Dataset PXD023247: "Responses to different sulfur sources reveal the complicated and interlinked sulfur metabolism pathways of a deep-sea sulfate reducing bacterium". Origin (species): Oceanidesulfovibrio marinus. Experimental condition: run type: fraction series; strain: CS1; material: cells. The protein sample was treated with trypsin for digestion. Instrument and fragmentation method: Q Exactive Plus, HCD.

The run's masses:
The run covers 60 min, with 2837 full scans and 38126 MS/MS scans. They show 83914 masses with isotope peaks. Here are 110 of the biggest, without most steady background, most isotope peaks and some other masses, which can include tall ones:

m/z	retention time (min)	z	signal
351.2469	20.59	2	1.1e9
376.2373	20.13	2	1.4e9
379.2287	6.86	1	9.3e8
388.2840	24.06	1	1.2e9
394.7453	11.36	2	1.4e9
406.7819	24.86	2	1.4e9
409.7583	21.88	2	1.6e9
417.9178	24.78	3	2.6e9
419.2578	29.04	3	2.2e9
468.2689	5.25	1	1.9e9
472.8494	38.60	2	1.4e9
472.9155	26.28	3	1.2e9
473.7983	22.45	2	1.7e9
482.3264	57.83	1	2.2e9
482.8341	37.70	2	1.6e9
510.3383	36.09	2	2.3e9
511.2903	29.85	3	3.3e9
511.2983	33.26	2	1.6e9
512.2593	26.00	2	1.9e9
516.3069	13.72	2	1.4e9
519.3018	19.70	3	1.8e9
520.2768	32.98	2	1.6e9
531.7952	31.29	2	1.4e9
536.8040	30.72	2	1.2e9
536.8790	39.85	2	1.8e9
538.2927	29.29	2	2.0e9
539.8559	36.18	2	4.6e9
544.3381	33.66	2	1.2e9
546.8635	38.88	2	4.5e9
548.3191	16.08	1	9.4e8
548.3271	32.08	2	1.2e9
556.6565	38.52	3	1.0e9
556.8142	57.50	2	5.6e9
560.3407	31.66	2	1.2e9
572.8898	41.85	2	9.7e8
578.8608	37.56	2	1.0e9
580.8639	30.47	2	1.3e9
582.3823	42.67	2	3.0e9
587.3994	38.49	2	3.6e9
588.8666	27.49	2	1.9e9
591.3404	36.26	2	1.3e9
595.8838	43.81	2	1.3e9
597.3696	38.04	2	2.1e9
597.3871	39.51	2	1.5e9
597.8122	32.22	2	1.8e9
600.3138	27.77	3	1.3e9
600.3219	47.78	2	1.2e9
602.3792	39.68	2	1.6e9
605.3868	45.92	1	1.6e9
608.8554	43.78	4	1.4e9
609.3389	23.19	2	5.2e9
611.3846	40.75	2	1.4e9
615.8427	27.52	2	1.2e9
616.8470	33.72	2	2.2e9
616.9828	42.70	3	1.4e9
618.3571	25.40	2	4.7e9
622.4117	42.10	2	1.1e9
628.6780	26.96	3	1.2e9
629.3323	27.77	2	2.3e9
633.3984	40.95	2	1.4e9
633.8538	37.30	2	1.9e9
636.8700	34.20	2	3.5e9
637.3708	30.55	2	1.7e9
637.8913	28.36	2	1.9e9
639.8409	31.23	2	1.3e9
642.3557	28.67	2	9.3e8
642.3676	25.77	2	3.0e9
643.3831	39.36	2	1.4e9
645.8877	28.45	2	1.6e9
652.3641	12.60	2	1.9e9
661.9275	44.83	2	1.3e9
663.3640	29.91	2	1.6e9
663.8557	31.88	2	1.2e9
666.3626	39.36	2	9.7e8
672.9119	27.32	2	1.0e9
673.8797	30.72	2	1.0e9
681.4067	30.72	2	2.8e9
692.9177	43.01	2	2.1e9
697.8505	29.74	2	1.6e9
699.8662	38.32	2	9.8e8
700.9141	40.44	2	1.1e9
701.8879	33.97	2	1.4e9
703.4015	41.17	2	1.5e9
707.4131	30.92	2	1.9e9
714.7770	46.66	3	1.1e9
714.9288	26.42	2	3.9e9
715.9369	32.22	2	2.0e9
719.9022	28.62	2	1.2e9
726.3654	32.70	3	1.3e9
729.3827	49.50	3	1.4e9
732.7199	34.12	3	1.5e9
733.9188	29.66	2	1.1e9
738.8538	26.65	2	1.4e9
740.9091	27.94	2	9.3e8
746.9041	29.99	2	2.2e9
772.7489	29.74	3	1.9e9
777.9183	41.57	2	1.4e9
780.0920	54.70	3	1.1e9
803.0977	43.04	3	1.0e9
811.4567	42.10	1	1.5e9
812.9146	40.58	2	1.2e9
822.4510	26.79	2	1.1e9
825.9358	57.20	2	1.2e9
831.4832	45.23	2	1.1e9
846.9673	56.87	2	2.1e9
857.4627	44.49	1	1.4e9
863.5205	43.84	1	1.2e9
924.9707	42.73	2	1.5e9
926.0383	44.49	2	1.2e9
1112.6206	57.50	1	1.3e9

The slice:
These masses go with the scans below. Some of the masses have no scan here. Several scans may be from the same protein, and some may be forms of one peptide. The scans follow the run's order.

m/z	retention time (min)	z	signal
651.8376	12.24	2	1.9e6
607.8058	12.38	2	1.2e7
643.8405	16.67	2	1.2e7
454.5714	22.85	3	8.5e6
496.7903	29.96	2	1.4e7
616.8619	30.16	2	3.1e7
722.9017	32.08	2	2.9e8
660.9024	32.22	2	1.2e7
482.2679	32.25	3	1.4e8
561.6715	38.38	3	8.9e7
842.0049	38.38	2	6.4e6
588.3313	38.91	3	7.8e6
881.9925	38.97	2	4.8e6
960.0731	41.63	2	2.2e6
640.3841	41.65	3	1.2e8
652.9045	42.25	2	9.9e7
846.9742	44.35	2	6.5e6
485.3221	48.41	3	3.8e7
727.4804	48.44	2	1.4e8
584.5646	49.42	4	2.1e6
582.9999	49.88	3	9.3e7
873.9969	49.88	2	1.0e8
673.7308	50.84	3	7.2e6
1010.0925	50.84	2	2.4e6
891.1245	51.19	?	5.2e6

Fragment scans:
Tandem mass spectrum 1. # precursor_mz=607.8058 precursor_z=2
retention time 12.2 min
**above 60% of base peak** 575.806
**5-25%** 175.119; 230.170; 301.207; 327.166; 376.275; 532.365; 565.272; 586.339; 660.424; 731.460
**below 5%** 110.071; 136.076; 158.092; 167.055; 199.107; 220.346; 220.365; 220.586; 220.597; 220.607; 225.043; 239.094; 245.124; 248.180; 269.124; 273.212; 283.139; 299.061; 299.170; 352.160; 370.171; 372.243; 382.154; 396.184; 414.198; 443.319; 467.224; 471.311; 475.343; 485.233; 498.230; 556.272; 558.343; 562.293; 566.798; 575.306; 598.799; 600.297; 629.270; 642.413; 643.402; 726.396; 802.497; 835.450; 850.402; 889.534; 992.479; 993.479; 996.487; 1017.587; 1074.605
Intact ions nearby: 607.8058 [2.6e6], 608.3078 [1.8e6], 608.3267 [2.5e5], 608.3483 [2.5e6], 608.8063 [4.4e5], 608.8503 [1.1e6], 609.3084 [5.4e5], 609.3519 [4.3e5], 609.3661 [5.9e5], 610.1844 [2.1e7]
Matched peaks: 136.08 imm(Y); 158.09 y1-NH3; 175.12 y1; 230.17 intact tag; 245.12 y2-NH3; 273.21 a1; 301.21 b1; 372.24 b2; 443.32 a3; 471.31 b3; 558.34 a4; 565.27 y5-CH4SO; 575.81 precursor-CH4SO 2+; 586.34 b4; 598.80 precursor-H2O 2+; 629.27 y5; 726.40 b6-CH4SO; 850.40 y8-CH4SO
Candidates, best first:
1. [TMT6plex]-AAVDM[Oxidation]GYSR, 99%
From: Protein translocase subunit SecD (secD, A0A6P1ZJF9)

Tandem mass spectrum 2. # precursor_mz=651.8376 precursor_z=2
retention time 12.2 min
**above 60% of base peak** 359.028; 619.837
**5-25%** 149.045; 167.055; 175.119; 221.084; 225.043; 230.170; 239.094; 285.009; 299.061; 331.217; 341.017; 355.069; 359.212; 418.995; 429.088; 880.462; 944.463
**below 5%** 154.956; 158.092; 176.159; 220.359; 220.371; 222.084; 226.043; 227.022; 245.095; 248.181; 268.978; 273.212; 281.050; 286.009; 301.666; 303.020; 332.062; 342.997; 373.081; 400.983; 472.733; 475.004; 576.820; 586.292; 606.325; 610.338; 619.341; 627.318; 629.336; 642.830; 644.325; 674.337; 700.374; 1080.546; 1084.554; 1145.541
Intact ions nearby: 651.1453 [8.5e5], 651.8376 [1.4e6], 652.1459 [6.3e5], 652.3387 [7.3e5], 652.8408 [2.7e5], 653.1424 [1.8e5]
Matched peaks: 158.09 y1-NH3; 175.12 y1; 230.17 intact tag; 331.22 a1; 359.21 b1; 472.73 y9 2+; 610.34 b4-CH4SO; 619.84 precursor-CH4SO 2+; 629.34 y6; 642.83 precursor-H2O 2+; 674.34 b4; 700.37 y7; 880.46 y9-CH4SO; 944.46 y9
Candidates, best first:
1. [TMT6plex]-EPM[Oxidation]APGSNVR, 90%
From: YkgJ family cysteine cluster protein (DQK91_01895, A0A6P1ZQY3)

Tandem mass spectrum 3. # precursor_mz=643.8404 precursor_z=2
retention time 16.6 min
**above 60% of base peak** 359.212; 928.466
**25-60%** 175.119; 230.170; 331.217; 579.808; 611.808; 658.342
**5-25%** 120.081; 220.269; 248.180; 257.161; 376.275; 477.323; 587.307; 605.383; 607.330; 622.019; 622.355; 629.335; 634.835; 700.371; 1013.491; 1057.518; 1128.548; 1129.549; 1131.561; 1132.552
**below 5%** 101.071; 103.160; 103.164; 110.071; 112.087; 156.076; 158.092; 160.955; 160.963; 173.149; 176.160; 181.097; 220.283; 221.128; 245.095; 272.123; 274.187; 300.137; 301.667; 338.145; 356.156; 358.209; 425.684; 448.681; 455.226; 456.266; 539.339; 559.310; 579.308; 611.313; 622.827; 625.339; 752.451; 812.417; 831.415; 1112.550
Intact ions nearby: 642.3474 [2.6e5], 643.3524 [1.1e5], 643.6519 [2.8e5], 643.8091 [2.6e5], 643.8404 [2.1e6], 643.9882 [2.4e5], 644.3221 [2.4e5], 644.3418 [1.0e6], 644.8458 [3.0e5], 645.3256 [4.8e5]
Relative to scan 2, the neutral mass is about 15.99 Da lighter. Shared peaks include scan 2's b1, y1, y6 and y7. Moved by the same mass: that scan's b4 to 658.34, y9 to 928.47.
Matched peaks: 112.09 imm(R-NH3); 158.09 y1-NH3; 175.12 y1; 230.17 intact tag; 257.16 y2-NH3; 274.19 y2; 300.14 int PMA; 331.22 a1; 356.16 int PGSN; 359.21 b1; 455.23 int PGSNV; 456.27 b2; 559.31 a3; 587.31 b3; 629.34 y6; 634.84 precursor-H2O 2+; 658.34 b4; 700.37 y7; 812.42 b6; 831.42 y8; 928.47 y9; 1013.49 b8; 1112.55 b9
Candidates, best first:
1. [TMT6plex]-EPMAPGSNVR, 99%
From: YkgJ family cysteine cluster protein (DQK91_01895, A0A6P1ZQY3)

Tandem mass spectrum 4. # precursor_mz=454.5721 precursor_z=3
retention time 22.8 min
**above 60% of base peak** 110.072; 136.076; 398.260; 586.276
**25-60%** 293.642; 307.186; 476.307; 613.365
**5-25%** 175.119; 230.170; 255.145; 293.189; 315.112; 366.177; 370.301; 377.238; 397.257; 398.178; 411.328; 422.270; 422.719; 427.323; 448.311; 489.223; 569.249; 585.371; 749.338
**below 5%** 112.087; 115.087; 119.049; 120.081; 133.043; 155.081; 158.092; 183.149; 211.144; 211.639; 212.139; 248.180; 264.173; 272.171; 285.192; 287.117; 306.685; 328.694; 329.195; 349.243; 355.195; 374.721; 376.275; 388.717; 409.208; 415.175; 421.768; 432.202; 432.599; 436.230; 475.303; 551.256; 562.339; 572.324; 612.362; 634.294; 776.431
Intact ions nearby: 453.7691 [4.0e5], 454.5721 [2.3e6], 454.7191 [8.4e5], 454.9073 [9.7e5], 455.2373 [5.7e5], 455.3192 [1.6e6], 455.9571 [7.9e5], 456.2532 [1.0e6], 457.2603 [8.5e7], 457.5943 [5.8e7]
Matched peaks: 110.07 imm(H); 112.09 imm(R-NH3); 120.08 imm(F); 133.04 imm(C(cam)); 136.08 imm(Y); 155.08 int PG; 158.09 y1-NH3; 175.12 y1; 230.17 intact tag; 255.15 y2-NH3; 272.17 y2; 293.64 y5 2+; 307.19 b3 2+; 315.11 int PGC[Carbamidomethyl]; 349.24 a1; 377.24 b1; 388.72 b4 2+; 415.18 y3-NH3; 432.20 y3; 448.31 a2; 476.31 b2; 489.22 y4; 569.25 y5-NH3; 585.37 a3; 586.28 y5; 613.37 b3; 749.34 y6; 776.43 b4
Candidates, best first:
1. [TMT6plex]-FVHYPGC[Carbamidomethyl]PR, 99%
From: YkgJ family cysteine cluster protein (DQK91_01895, A0A6P1ZQY3)

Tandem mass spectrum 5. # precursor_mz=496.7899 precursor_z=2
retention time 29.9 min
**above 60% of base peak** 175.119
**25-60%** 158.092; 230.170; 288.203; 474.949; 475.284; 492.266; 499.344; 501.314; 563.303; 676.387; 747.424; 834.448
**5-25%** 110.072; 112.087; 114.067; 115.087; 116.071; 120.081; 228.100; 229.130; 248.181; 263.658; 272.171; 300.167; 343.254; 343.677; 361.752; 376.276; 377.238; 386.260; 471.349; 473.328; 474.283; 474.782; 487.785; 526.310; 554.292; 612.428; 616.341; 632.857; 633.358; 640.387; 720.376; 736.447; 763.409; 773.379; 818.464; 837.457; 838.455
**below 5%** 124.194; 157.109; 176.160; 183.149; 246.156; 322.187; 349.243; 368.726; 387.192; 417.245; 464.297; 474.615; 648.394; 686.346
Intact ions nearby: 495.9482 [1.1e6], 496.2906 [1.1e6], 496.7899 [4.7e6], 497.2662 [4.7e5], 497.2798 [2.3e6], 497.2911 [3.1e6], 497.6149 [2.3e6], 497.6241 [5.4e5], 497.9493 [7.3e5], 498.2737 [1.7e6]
Matched peaks: 112.09 imm(R-NH3); 120.08 imm(F); 157.11 y1-H2O; 158.09 y1-NH3; 175.12 y1; 229.13 y2-NH3; 230.17 intact tag; 246.16 y2; 300.17 y3-NH3; 349.24 a1; 377.24 b1; 487.79 precursor-H2O 2+; 492.27 b2; 501.31 y5; 563.30 b3; 616.34 y6; 648.39 a4; 676.39 b4; 747.42 b5; 818.46 b6
Candidates, best first:
1. [TMT6plex]-FDALAAR, 99%
From: YkgJ family cysteine cluster protein (DQK91_01895, A0A6P1ZQY3)

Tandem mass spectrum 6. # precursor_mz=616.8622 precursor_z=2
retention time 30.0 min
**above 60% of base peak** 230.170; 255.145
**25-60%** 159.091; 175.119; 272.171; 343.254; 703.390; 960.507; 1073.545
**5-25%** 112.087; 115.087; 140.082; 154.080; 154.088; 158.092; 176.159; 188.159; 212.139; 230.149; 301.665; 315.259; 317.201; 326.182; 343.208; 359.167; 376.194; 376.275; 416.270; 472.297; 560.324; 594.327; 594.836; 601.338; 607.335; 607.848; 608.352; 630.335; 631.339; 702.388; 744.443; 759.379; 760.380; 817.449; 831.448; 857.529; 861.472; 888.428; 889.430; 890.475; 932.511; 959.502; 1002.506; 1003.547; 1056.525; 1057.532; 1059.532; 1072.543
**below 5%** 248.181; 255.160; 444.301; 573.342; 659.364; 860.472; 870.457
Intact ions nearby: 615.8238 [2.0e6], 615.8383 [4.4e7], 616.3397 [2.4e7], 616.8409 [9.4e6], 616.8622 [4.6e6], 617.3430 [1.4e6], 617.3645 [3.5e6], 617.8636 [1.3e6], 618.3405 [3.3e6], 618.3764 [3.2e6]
Matched peaks: 112.09 imm(R-NH3); 158.09 y1-NH3; 175.12 y1; 230.17 intact tag; 317.20 b1; 359.17 y4-NH3; 376.19 y4; 416.27 b2; 608.35 precursor-NH3 2+; 744.44 b5; 817.45 y8; 857.53 b6
Candidates, best first:
1. [TMT6plex]-SVTNILGSGR, 70%
From: P-II family nitrogen regulator (DQK91_05065, A0A6P1ZLM6), if the peptide is right

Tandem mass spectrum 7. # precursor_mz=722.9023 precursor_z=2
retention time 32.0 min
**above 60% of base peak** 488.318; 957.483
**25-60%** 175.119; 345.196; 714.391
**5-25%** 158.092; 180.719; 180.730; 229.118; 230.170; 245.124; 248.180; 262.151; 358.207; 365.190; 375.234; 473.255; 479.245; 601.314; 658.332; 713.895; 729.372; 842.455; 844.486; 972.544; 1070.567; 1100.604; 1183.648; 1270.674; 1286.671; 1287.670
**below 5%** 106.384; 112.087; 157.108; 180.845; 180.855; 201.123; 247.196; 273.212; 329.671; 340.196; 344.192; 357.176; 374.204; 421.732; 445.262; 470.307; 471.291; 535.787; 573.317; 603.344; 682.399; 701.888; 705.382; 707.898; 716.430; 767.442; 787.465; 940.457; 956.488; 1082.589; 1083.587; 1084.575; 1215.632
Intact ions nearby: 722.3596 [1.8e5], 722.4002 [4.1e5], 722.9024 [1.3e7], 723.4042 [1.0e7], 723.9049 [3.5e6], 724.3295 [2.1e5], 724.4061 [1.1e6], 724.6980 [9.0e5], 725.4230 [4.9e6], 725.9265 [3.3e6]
Matched peaks: 112.09 imm(R-NH3); 157.11 y1-H2O; 158.09 y1-NH3; 175.12 y1; 201.12 int LS; 229.12 int ID; 230.17 intact tag; 245.12 y2-NH3; 262.15 y2; 345.20 b1; 357.18 int GAID; 358.21 y3-NH3; 375.23 y3; 445.26 a2; 470.31 y4-H2O; 471.29 y4-NH3; 473.26 b2; 488.32 y4; 573.32 a3; 601.31 b3; 603.34 y5; 658.33 b4; 713.90 precursor-H2O 2+; 714.39 precursor-NH3 2+; 716.43 y6; 729.37 b5; 787.47 y7; 842.46 b6; 844.49 y8; 940.46 b7-NH3; 957.48 b7; 972.54 y9; 1070.57 b8; 1082.59 y10-H2O; 1083.59 y10-NH3; 1100.60 y10; 1183.65 b9; 1270.67 b10
Candidates, best first:
1. [TMT6plex]-DQQGAIDILSR, 99%
From: Protein translocase subunit SecD (secD, A0A6P1ZJF9)

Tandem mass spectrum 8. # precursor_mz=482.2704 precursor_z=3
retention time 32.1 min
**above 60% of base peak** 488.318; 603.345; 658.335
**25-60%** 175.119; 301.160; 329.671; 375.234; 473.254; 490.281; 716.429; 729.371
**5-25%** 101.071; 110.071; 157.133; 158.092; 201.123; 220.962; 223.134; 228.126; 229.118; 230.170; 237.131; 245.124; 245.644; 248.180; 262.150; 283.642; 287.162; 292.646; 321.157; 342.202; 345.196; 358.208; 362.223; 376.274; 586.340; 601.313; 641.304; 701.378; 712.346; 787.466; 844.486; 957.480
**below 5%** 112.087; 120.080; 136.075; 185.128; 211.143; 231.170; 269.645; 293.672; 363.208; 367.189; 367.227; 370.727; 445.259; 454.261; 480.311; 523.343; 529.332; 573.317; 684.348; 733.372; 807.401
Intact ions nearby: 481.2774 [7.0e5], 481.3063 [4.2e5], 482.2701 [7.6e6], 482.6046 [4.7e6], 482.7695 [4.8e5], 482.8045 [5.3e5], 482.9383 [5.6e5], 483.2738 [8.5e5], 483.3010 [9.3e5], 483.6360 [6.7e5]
The same neutral mass as scan 7, at another charge and at about the same time. Recurring here: that scan's y1, y2, y3, y4, y5, y6, y7 and y8.
Matched peaks: 101.07 imm(Q); 112.09 imm(R-NH3); 157.13 int AI-CO; 158.09 y1-NH3; 175.12 y1; 185.13 int AI; 201.12 int LS; 229.12 int ID; 230.17 intact tag; 245.12 y2-NH3; 262.15 y2; 342.20 int IDI; 345.20 b1; 358.21 y3-NH3; 375.23 y3; 445.26 a2; 473.25 b2; 488.32 y4; 573.32 a3; 601.31 b3; 603.35 y5; 641.30 b4-NH3; 658.34 b4; 701.38 a5; 712.35 b5-NH3; 716.43 y6; 729.37 b5; 787.47 y7; 844.49 y8; 957.48 b7
Candidates, best first:
1. [TMT6plex]-DQQGAIDILSR, 99%
From: Protein translocase subunit SecD (secD, A0A6P1ZJF9)

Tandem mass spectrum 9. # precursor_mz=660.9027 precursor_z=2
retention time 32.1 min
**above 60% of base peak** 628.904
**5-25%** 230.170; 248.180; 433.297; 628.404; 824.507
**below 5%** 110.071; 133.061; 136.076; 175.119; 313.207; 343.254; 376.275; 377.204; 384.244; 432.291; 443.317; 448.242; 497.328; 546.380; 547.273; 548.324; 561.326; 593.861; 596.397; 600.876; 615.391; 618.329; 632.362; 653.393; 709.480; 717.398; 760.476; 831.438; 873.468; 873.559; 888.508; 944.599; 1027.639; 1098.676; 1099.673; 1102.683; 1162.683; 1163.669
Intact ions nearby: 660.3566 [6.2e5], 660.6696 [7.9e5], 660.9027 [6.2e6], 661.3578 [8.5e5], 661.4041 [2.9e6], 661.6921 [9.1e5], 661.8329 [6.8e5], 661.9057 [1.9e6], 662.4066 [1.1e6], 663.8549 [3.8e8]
Matched peaks: 230.17 intact tag; 376.28 y1; 377.20 b1; 384.24 b2-CH4SO; 433.30 y2; 448.24 b2; 497.33 b3-CH4SO; 548.32 y3; 561.33 b3; 596.40 b4-CH4SO; 628.90 precursor-CH4SO 2+; 709.48 b5-CH4SO; 760.48 y5; 824.51 b6-CH4SO; 873.56 y6; 888.51 b6; 944.60 y7
Candidates, best first:
1. [TMT6plex]-M[Oxidation]AIVLDGK[TMT6plex], 99%
From: Protein translocase subunit SecD (secD, A0A6P1ZJF9)

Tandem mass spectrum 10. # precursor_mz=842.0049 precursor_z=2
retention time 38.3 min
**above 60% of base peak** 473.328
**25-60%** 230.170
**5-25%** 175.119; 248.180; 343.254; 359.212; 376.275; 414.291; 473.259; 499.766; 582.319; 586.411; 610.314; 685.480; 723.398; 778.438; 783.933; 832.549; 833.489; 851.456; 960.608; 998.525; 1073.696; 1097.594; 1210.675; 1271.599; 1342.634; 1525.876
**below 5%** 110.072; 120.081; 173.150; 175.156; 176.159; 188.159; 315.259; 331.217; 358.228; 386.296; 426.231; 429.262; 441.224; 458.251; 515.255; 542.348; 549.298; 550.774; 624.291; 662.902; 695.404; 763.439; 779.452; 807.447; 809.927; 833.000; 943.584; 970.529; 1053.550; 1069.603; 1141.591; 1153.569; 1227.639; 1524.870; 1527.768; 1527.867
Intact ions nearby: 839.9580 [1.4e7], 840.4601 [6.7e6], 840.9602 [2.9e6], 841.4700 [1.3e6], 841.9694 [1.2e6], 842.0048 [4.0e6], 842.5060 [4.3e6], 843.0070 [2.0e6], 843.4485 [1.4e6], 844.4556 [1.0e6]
Matched peaks: 110.07 imm(H); 120.08 imm(F); 230.17 intact tag; 331.22 a1; 359.21 b1; 376.28 y1; 426.23 b5 2+; 473.26 b2; 473.33 y2; 499.77 b6 2+; 549.30 b7 2+; 582.32 a3; 586.41 y3; 610.31 b3; 662.90 y9 2+; 685.48 y4; 695.40 a4; 723.40 b4; 832.55 y5; 833.00 precursor-H2O 2+; 833.49 precursor-NH3 2+; 851.46 b5; 943.58 y6-NH3; 960.61 y6; 970.53 a6; 998.53 b6; 1069.60 a7; 1073.70 y7; 1097.59 b7; 1210.68 b8
Candidates, best first:
1. [TMT6plex]-ENHLQFVLPK[TMT6plex], 99%
From: Protein translocase subunit SecD (secD, A0A6P1ZJF9)

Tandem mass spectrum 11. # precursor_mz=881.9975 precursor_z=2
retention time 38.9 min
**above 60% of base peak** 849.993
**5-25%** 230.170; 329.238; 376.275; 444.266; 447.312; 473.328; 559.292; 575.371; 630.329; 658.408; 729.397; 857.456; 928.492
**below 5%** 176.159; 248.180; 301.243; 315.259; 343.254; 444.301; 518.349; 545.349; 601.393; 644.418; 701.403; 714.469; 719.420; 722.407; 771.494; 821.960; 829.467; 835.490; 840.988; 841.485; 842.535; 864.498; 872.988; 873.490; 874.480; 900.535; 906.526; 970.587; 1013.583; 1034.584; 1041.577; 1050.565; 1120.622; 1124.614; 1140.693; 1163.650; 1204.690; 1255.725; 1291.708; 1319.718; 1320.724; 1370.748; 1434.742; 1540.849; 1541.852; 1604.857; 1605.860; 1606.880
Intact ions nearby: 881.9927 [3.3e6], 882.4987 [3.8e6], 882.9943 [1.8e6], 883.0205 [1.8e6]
Matched peaks: 230.17 intact tag; 301.24 a1; 329.24 b1; 376.28 y1; 444.27 b2; 447.31 y2; 518.35 y3; 559.29 b3; 575.37 y4; 630.33 b4; 658.41 y5-CH4SO; 701.40 a5; 722.41 y5; 729.40 b5; 771.49 y6-CH4SO; 835.49 y6; 849.99 precursor-CH4SO 2+; 857.46 b6; 872.99 precursor-H2O 2+; 873.49 precursor-H2O 2+ isotope; 906.53 y7; 928.49 b7; 970.59 y8-CH4SO; 1013.58 a8; 1034.58 y8; 1041.58 b8; 1124.61 b9-CH4SO; 1140.69 y10-CH4SO; 1204.69 y10; 1255.73 y11-CH4SO; 1319.72 y11; 1320.72 y11 isotope; 1370.75 y12-CH4SO; 1434.74 y12
Candidates, best first:
1. [TMT6plex]-VDDAVQAIM[Oxidation]GAAK[TMT6plex], 99%
From: P-II family nitrogen regulator (DQK91_05065, A0A6P1ZLM6)

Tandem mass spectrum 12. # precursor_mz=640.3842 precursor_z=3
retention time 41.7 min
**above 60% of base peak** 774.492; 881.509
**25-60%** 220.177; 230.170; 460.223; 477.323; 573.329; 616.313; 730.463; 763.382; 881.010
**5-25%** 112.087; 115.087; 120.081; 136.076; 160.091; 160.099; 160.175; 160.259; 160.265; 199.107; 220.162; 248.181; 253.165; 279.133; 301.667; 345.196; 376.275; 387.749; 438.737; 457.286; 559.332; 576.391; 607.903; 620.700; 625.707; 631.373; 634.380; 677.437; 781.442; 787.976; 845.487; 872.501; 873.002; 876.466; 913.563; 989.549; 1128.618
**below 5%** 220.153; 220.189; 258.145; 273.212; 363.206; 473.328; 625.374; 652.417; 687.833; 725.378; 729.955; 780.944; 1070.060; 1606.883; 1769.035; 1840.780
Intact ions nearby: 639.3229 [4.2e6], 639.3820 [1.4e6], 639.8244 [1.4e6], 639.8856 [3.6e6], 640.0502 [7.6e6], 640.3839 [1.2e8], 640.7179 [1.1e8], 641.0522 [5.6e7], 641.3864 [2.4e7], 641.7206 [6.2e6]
Matched peaks: 112.09 imm(R-NH3); 120.08 imm(F); 199.11 int PT; 230.17 intact tag; 345.20 b1; 376.28 y1; 387.75 y5 2+; 457.29 y6-NH3 2+; 460.22 b2; 477.32 y2; 573.33 b8 2+; 576.39 y3; 616.31 b4; 634.38 precursor-H2O 3+; 652.42 y9 2+; 677.44 y4; 730.46 y11 2+; 763.38 b5; 774.49 y5; 787.98 y12 2+; 876.47 b6; 913.56 y6-NH3; 989.55 b7; 1128.62 b8-NH3
Candidates, best first:
1. [TMT6plex]-DDGVFILRPTVTK[TMT6plex], 99%
From: Protein translocase subunit SecD (secD, A0A6P1ZJF9)

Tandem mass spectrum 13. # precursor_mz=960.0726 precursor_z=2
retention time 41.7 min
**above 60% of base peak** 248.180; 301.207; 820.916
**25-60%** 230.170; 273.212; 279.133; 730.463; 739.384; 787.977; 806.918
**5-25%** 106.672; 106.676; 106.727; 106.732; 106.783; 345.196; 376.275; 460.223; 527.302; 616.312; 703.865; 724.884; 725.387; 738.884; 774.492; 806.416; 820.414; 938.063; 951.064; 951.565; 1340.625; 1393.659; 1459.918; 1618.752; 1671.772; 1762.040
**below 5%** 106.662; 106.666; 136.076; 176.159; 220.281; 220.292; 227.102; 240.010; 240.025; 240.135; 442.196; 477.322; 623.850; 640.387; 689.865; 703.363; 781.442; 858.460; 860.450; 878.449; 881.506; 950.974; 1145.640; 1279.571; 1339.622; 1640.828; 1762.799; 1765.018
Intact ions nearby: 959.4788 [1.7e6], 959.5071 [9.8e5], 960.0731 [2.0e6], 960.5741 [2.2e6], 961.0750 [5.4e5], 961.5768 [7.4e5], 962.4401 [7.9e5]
Same neutral mass as scan 12, at another charge and at about the same time. The peaks in common include that scan's b1, b2, b4, y1, y2, y5, y11 2+ and y12 2+.
Matched peaks: 230.17 intact tag; 345.20 b1; 376.28 y1; 460.22 b2; 477.32 y2; 616.31 b4; 730.46 y11 2+; 774.49 y5; 787.98 y12 2+; 858.46 b6-H2O; 951.06 precursor-H2O 2+; 951.57 precursor-NH3 2+; 1145.64 b8; 1459.92 y11
Candidates, best first:
1. [TMT6plex]-DDGVFILRPTVTK[TMT6plex], 99%
From: Protein translocase subunit SecD (secD, A0A6P1ZJF9)

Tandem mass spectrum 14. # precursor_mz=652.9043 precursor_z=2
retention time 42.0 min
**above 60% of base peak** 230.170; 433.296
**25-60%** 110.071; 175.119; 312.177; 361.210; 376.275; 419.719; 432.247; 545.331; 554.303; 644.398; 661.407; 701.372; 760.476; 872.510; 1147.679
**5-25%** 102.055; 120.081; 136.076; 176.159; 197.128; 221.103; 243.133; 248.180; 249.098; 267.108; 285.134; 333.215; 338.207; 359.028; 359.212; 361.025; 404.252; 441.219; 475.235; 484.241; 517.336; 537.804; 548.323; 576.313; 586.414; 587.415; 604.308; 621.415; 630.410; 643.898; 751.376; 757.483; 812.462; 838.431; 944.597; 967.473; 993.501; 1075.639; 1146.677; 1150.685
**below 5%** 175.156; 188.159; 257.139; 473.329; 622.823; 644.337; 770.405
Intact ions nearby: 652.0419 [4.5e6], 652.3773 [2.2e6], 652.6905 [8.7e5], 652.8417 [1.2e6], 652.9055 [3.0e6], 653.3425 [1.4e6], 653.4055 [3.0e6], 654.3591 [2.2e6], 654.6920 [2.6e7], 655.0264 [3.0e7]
Compared with scan 9, the neutral mass is about 16.00 Da lighter. Recurring here: scan 9's y1, y2, y3, y5 and y7. Shifted by that mass: scan 9's b1 to 361.21, b2 to 432.25, b3 to 545.33, b6 to 872.51.
Matched peaks: 230.17 intact tag; 333.22 a1; 361.21 b1; 376.28 y1; 404.25 a2; 432.25 b2; 433.30 y2; 517.34 a3; 545.33 b3; 548.32 y3; 643.90 precursor-H2O 2+; 644.40 b4; 661.41 y4; 757.48 b5; 760.48 y5; 872.51 b6; 944.60 y7
Candidates, best first:
1. [TMT6plex]-MAIVLDGK[TMT6plex], 99%
From: Protein translocase subunit SecD (secD, A0A6P1ZJF9)

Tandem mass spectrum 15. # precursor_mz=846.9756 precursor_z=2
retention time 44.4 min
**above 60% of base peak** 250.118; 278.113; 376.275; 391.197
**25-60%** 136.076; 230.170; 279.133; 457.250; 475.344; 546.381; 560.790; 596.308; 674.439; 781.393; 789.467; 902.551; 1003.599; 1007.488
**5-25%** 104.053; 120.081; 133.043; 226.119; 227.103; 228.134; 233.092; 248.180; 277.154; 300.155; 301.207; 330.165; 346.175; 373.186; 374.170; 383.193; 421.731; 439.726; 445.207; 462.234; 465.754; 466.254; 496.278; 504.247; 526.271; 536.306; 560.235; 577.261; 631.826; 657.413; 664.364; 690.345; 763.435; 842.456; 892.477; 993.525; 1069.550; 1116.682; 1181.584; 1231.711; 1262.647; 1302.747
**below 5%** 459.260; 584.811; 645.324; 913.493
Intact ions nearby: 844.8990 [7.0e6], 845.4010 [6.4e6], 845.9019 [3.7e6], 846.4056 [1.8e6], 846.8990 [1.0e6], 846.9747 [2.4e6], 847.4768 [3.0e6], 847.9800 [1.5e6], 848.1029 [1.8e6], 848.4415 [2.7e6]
Matched peaks: 136.08 imm(Y); 230.17 intact tag; 250.12 a2; 277.15 int YL; 278.11 b2; 300.16 int LAD; 330.17 int DLT; 373.19 b3-H2O; 374.17 b3-NH3; 376.28 y1; 391.20 b3; 445.21 b4-NH3; 462.23 b4; 475.34 y2; 546.38 y3; 560.24 b5-NH3; 577.26 b5; 657.41 y4-NH3; 674.44 y4; 690.35 b6; 789.47 y5; 902.55 y6; 1003.60 y7; 1116.68 y8; 1231.71 y9; 1302.75 y10
Candidates, best first:
1. NYLADLTLDQAVK[TMT6plex], 99%
From: Protein translocase subunit SecD (secD, A0A6P1ZJF9)

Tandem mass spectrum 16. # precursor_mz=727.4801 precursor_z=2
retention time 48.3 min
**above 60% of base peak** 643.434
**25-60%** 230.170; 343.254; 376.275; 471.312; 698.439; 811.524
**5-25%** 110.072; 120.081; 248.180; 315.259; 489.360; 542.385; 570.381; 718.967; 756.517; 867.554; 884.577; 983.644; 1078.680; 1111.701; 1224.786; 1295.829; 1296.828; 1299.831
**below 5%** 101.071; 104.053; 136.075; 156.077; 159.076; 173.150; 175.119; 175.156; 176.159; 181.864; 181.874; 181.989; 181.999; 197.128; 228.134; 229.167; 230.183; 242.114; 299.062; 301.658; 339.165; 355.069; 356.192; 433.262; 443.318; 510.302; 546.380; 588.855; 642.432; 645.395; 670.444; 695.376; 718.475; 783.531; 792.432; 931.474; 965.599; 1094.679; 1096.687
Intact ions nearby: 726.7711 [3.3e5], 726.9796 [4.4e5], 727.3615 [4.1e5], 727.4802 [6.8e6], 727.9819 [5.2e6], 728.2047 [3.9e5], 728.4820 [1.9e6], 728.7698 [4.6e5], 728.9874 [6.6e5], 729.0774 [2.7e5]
Matched peaks: 101.07 imm(Q); 228.13 int QV; 230.17 intact tag; 315.26 a1; 343.25 b1; 356.19 int QVQ; 376.28 y1; 443.32 a2; 471.31 b2; 489.36 y2; 542.39 a3; 546.38 y3; 570.38 b3; 643.43 y4; 670.44 a4; 698.44 b4; 718.48 precursor-H2O 2+; 718.97 precursor-NH3 2+; 756.52 y5; 783.53 a5; 811.52 b5; 867.55 y6-NH3; 884.58 y6; 965.60 b7; 983.64 y7; 1078.68 b8; 1094.68 y8-NH3; 1111.70 y8
Candidates, best first:
1. [TMT6plex]-IQVQLPGLK[TMT6plex], 99%
From: Protein translocase subunit SecD (secD, A0A6P1ZJF9)

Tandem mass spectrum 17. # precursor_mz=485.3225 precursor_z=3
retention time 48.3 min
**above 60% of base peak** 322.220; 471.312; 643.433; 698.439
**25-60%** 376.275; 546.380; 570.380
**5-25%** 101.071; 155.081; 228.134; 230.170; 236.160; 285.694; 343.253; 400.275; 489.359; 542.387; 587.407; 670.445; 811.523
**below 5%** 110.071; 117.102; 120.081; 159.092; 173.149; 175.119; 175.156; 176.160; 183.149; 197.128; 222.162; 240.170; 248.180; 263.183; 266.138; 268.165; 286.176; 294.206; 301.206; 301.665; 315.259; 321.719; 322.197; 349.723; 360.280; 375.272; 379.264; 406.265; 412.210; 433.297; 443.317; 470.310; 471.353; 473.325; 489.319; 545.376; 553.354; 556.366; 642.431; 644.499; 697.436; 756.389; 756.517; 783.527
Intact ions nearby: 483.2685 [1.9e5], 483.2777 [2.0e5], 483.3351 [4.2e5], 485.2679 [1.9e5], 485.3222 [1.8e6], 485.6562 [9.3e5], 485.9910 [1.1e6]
The same neutral mass as scan 16, at another charge and at about the same time. Recurring here: scan 16's b3, b4, b5, y1, y2, y3, y4 and y5.
Matched peaks: 101.07 imm(Q); 155.08 int PG; 228.13 int QV; 230.17 intact tag; 268.17 int LPG; 315.26 a1; 322.22 y4 2+; 343.25 b1; 376.28 y1; 443.32 a2; 471.31 b2; 489.36 y2; 542.39 a3; 546.38 y3; 553.35 b3-NH3; 570.38 b3; 643.43 y4; 670.45 a4; 698.44 b4; 756.52 y5; 783.53 a5; 811.52 b5
Candidates, best first:
1. [TMT6plex]-IQVQLPGLK[TMT6plex], 99%
From: Protein translocase subunit SecD (secD, A0A6P1ZJF9)

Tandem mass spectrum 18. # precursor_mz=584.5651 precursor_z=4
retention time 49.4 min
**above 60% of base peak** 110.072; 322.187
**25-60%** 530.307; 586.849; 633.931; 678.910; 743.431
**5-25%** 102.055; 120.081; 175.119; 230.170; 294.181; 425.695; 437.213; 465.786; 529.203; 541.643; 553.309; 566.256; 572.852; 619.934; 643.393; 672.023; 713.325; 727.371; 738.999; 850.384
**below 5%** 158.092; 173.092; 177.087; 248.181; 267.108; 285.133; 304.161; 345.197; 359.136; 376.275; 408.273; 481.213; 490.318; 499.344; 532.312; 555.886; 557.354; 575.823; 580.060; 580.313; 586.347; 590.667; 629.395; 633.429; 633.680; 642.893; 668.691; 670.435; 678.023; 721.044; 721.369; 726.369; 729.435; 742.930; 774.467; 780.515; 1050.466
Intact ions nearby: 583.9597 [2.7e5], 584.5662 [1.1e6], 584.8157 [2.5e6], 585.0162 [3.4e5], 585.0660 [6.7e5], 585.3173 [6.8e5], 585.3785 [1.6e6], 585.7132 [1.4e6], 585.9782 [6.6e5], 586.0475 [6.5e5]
Matched peaks: 102.06 imm(E); 110.07 imm(H); 120.08 imm(F); 158.09 y1-NH3; 175.12 y1; 230.17 intact tag; 267.11 int EH; 285.13 int HF; 322.19 y2; 345.20 b1; 408.27 b3 2+; 425.70 y6 2+; 437.21 y3; 465.79 b4 2+; 481.21 y7-H2O 2+; 529.20 int HFEN[Deamidated]; 530.31 b5 2+; 541.64 b10 3+; 566.26 y4; 580.06 precursor-H2O 4+; 580.31 precursor-NH3 4+; 586.85 b6 2+; 590.67 b11 3+; 633.68 b12 3+; 643.39 b7 2+; 672.02 b13 3+; 678.91 b8 2+; 713.33 y5; 721.04 b14 3+; 743.43 b9 2+; 850.38 y6; 1050.47 y8
Candidates, best first:
1. [TMT6plex]-DK[TMT6plex]LDEIIAEHFEN[Deamidated]FR, 99%
From: Protein translocase subunit SecD (secD, A0A6P1ZJF9)

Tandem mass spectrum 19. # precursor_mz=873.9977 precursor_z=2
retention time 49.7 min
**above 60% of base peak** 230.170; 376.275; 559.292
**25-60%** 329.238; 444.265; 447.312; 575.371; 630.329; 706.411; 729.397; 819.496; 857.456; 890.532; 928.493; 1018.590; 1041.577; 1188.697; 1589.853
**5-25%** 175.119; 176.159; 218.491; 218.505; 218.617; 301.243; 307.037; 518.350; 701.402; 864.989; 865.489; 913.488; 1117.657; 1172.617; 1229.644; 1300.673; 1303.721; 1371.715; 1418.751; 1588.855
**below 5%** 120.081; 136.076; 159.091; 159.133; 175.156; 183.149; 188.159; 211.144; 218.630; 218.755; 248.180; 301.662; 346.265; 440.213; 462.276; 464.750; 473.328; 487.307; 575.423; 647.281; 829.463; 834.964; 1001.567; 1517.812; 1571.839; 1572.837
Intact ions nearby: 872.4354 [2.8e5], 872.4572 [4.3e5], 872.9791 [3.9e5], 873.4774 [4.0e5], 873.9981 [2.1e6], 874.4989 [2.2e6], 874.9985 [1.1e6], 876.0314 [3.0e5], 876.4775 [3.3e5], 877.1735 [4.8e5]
Compared with scan 11, the neutral mass is about 16.00 Da lighter. Shared peaks include scan 11's b5, b6, b7, b8, y1, y2, y3 and y4. Shifted by that mass: that scan's y5 to 706.41, y6 to 819.50, y7 to 890.53, y8 to 1018.59, y10 to 1188.70.
Matched peaks: 230.17 intact tag; 301.24 a1; 329.24 b1; 376.28 y1; 444.27 b2; 447.31 y2; 518.35 y3; 559.29 b3; 575.37 y4; 630.33 b4; 701.40 a5; 706.41 y5; 729.40 b5; 819.50 y6; 829.46 a6; 857.46 b6; 864.99 precursor-H2O 2+; 865.49 precursor-NH3 2+; 890.53 y7; 928.49 b7; 1001.57 y8-NH3; 1018.59 y8; 1041.58 b8; 1117.66 y9; 1172.62 b9; 1188.70 y10; 1229.64 b10; 1300.67 b11; 1303.72 y11; 1371.72 b12; 1418.75 y12
Candidates, best first:
1. [TMT6plex]-VDDAVQAIMGAAK[TMT6plex], 99%
From: P-II family nitrogen regulator (DQK91_05065, A0A6P1ZLM6)

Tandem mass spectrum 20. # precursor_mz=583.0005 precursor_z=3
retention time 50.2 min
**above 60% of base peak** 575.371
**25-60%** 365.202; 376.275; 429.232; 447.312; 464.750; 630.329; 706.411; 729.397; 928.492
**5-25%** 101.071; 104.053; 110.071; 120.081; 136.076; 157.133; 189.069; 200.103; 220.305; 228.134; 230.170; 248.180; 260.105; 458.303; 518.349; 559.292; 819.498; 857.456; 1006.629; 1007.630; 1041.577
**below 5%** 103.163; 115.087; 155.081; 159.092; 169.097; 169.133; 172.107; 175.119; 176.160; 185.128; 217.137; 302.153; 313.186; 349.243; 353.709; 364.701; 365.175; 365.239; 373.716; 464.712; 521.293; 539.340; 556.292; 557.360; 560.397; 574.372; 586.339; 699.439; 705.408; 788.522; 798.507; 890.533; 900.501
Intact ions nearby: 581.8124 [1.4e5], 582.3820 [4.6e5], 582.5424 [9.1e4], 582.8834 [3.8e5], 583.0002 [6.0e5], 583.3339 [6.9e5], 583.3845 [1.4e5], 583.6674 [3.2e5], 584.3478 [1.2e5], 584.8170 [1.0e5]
Same neutral mass as scan 19, at another charge and at about the same time. Recurring here: scan 19's b8, y1, y2, y3, y4, y5, y6 and y7.
Matched peaks: 101.07 imm(Q); 104.05 imm(M); 157.13 int AI-CO; 172.11 int QA-CO; 185.13 int AI; 189.07 int MG; 200.10 int QA; 228.13 int VQ; 230.17 intact tag; 260.11 int MGA; 302.15 int IMG; 313.19 int QAI; 353.71 y5 2+; 376.28 y1; 447.31 y2; 518.35 y3; 557.36 y4-H2O; 559.29 b3; 575.37 y4; 586.34 y10-NH3 2+; 630.33 b4; 706.41 y5; 729.40 b5; 819.50 y6; 857.46 b6; 890.53 y7; 900.50 a7; 928.49 b7; 1041.58 b8
Candidates, best first:
1. [TMT6plex]-VDDAVQAIMGAAK[TMT6plex], 99%
From: P-II family nitrogen regulator (DQK91_05065, A0A6P1ZLM6)

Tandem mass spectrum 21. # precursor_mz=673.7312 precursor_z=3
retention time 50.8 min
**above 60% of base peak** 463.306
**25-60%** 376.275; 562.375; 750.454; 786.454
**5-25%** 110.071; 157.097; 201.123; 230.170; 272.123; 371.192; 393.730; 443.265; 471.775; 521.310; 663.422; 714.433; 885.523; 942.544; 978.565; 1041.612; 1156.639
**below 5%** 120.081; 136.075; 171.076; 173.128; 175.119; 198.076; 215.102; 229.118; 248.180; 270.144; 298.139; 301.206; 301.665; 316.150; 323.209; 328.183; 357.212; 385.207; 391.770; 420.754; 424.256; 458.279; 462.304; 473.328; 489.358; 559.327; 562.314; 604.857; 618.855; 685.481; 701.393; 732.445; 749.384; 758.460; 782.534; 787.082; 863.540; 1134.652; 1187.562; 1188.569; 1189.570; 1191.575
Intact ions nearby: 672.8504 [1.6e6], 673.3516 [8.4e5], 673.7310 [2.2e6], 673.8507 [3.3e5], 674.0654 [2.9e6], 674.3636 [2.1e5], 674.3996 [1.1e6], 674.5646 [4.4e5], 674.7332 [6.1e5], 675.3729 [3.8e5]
Matched peaks: 157.10 int VG; 173.13 int IS-CO; 201.12 int IS; 215.10 int VD; 229.12 int DI; 230.17 intact tag; 272.12 int GVD; 298.14 int DIS-H2O; 316.15 int DIS; 323.21 y4-H2O 2+; 328.18 int VDI; 371.19 int VGVD; 376.28 y1; 385.21 int GVDI; 458.28 b2; 463.31 y2; 559.33 b3; 562.38 y3; 663.42 y4; 732.45 y5-H2O; 750.45 y5; 758.46 a5; 786.45 b5; 863.54 y6; 885.52 b6; 942.54 b7; 978.57 y7; 1041.61 b8; 1134.65 y9; 1156.64 b9
Candidates, best first:
1. [TMT6plex]-DLTNLVGVDISTVSK[TMT6plex], 99%
From: ArsR family transcriptional regulator (DQK91_17480, A0A6P1ZC63)

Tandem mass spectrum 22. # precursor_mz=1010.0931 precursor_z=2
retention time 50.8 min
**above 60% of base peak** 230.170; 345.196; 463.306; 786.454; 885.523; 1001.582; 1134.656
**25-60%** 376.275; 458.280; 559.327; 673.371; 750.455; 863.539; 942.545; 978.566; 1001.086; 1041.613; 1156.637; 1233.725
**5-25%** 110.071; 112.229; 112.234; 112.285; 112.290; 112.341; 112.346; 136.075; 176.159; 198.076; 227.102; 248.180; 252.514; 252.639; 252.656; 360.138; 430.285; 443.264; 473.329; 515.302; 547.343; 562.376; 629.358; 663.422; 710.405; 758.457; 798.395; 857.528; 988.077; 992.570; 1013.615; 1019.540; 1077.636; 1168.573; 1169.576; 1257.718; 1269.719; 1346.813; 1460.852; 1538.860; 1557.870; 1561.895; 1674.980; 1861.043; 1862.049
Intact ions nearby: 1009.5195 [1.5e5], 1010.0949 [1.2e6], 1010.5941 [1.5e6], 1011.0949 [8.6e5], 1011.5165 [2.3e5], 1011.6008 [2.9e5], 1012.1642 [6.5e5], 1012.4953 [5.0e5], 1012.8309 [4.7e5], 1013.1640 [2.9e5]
The same neutral mass as scan 21, at another charge and at about the same time. Shared peaks include scan 21's y1, y2, y3, y4, y5, y6, y7 and y9.
Matched peaks: 230.17 intact tag; 345.20 b1; 376.28 y1; 430.29 a2; 458.28 b2; 463.31 y2; 559.33 b3; 562.38 y3; 663.42 y4; 673.37 b4; 750.46 y5; 758.46 a5; 786.45 b5; 857.53 a6; 863.54 y6; 885.52 b6; 942.55 b7; 978.57 y7; 1001.09 precursor-H2O 2+; 1001.58 precursor-NH3 2+; 1013.62 a8; 1041.61 b8; 1077.64 y8; 1134.66 y9; 1156.64 b9; 1233.73 y10; 1269.72 b10; 1346.81 y11; 1460.85 y12; 1538.86 b13-H2O; 1561.90 y13; 1674.98 y14
Candidates, best first:
1. [TMT6plex]-DLTNLVGVDISTVSK[TMT6plex], 99%
From: ArsR family transcriptional regulator (DQK91_17480, A0A6P1ZC63)

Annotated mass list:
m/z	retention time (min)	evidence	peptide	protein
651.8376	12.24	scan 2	[TMT6plex]-EPM[Oxidation]APGSNVR	YkgJ family cysteine cluster protein (A0A6P1ZQY3)
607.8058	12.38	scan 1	[TMT6plex]-AAVDM[Oxidation]GYSR	secD
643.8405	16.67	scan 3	[TMT6plex]-EPMAPGSNVR	YkgJ family cysteine cluster protein (A0A6P1ZQY3)
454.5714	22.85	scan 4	[TMT6plex]-FVHYPGC[Carbamidomethyl]PR	YkgJ family cysteine cluster protein (A0A6P1ZQY3)
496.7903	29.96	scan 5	[TMT6plex]-FDALAAR	YkgJ family cysteine cluster protein (A0A6P1ZQY3)
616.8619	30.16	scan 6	[TMT6plex]-SVTNILGSGR (uncertain)	P-II family nitrogen regulator (A0A6P1ZLM6), if the peptide is right
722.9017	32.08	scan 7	[TMT6plex]-DQQGAIDILSR	secD
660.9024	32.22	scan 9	[TMT6plex]-M[Oxidation]AIVLDGK[TMT6plex]	secD
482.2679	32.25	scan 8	[TMT6plex]-DQQGAIDILSR	secD
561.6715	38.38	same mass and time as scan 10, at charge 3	[TMT6plex]-ENHLQFVLPK[TMT6plex]	secD
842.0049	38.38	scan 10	[TMT6plex]-ENHLQFVLPK[TMT6plex]	secD
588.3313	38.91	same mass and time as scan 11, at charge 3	[TMT6plex]-VDDAVQAIM[Oxidation]GAAK[TMT6plex]	P-II family nitrogen regulator (A0A6P1ZLM6)
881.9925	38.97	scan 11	[TMT6plex]-VDDAVQAIM[Oxidation]GAAK[TMT6plex]	P-II family nitrogen regulator (A0A6P1ZLM6)
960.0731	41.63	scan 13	[TMT6plex]-DDGVFILRPTVTK[TMT6plex]	secD
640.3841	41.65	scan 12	[TMT6plex]-DDGVFILRPTVTK[TMT6plex]	secD
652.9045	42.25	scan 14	[TMT6plex]-MAIVLDGK[TMT6plex]	secD
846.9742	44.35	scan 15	NYLADLTLDQAVK[TMT6plex]	secD
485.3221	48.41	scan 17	[TMT6plex]-IQVQLPGLK[TMT6plex]	secD
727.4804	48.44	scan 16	[TMT6plex]-IQVQLPGLK[TMT6plex]	secD
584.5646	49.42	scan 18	[TMT6plex]-DK[TMT6plex]LDEIIAEHFEN[Deamidated]FR	secD
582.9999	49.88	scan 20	[TMT6plex]-VDDAVQAIMGAAK[TMT6plex]	P-II family nitrogen regulator (A0A6P1ZLM6)
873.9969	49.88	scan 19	[TMT6plex]-VDDAVQAIMGAAK[TMT6plex]	P-II family nitrogen regulator (A0A6P1ZLM6)
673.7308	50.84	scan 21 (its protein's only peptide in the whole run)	[TMT6plex]-DLTNLVGVDISTVSK[TMT6plex]	ArsR family transcriptional regulator (A0A6P1ZC63) (rests on one peptide)
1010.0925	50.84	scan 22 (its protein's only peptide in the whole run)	[TMT6plex]-DLTNLVGVDISTVSK[TMT6plex]	ArsR family transcriptional regulator (A0A6P1ZC63) (rests on one peptide)
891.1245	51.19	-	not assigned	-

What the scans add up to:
- Scans 1, 7, 8, 9, 10, 12, 13, 14, 15, 16, 17 and 18: 8 peptides of Protein translocase subunit SecD (secD, A0A6P1ZJF9). These scans cover residues 83-105, 110-124, 148-160, 185-204, 302-309 and 458-466 of its 534 residues.
- Scans 2, 3, 4 and 5: 3 peptides of YkgJ family cysteine cluster protein (DQK91_01895, A0A6P1ZQY3). These scans cover residues 113-138 of its 183 residues.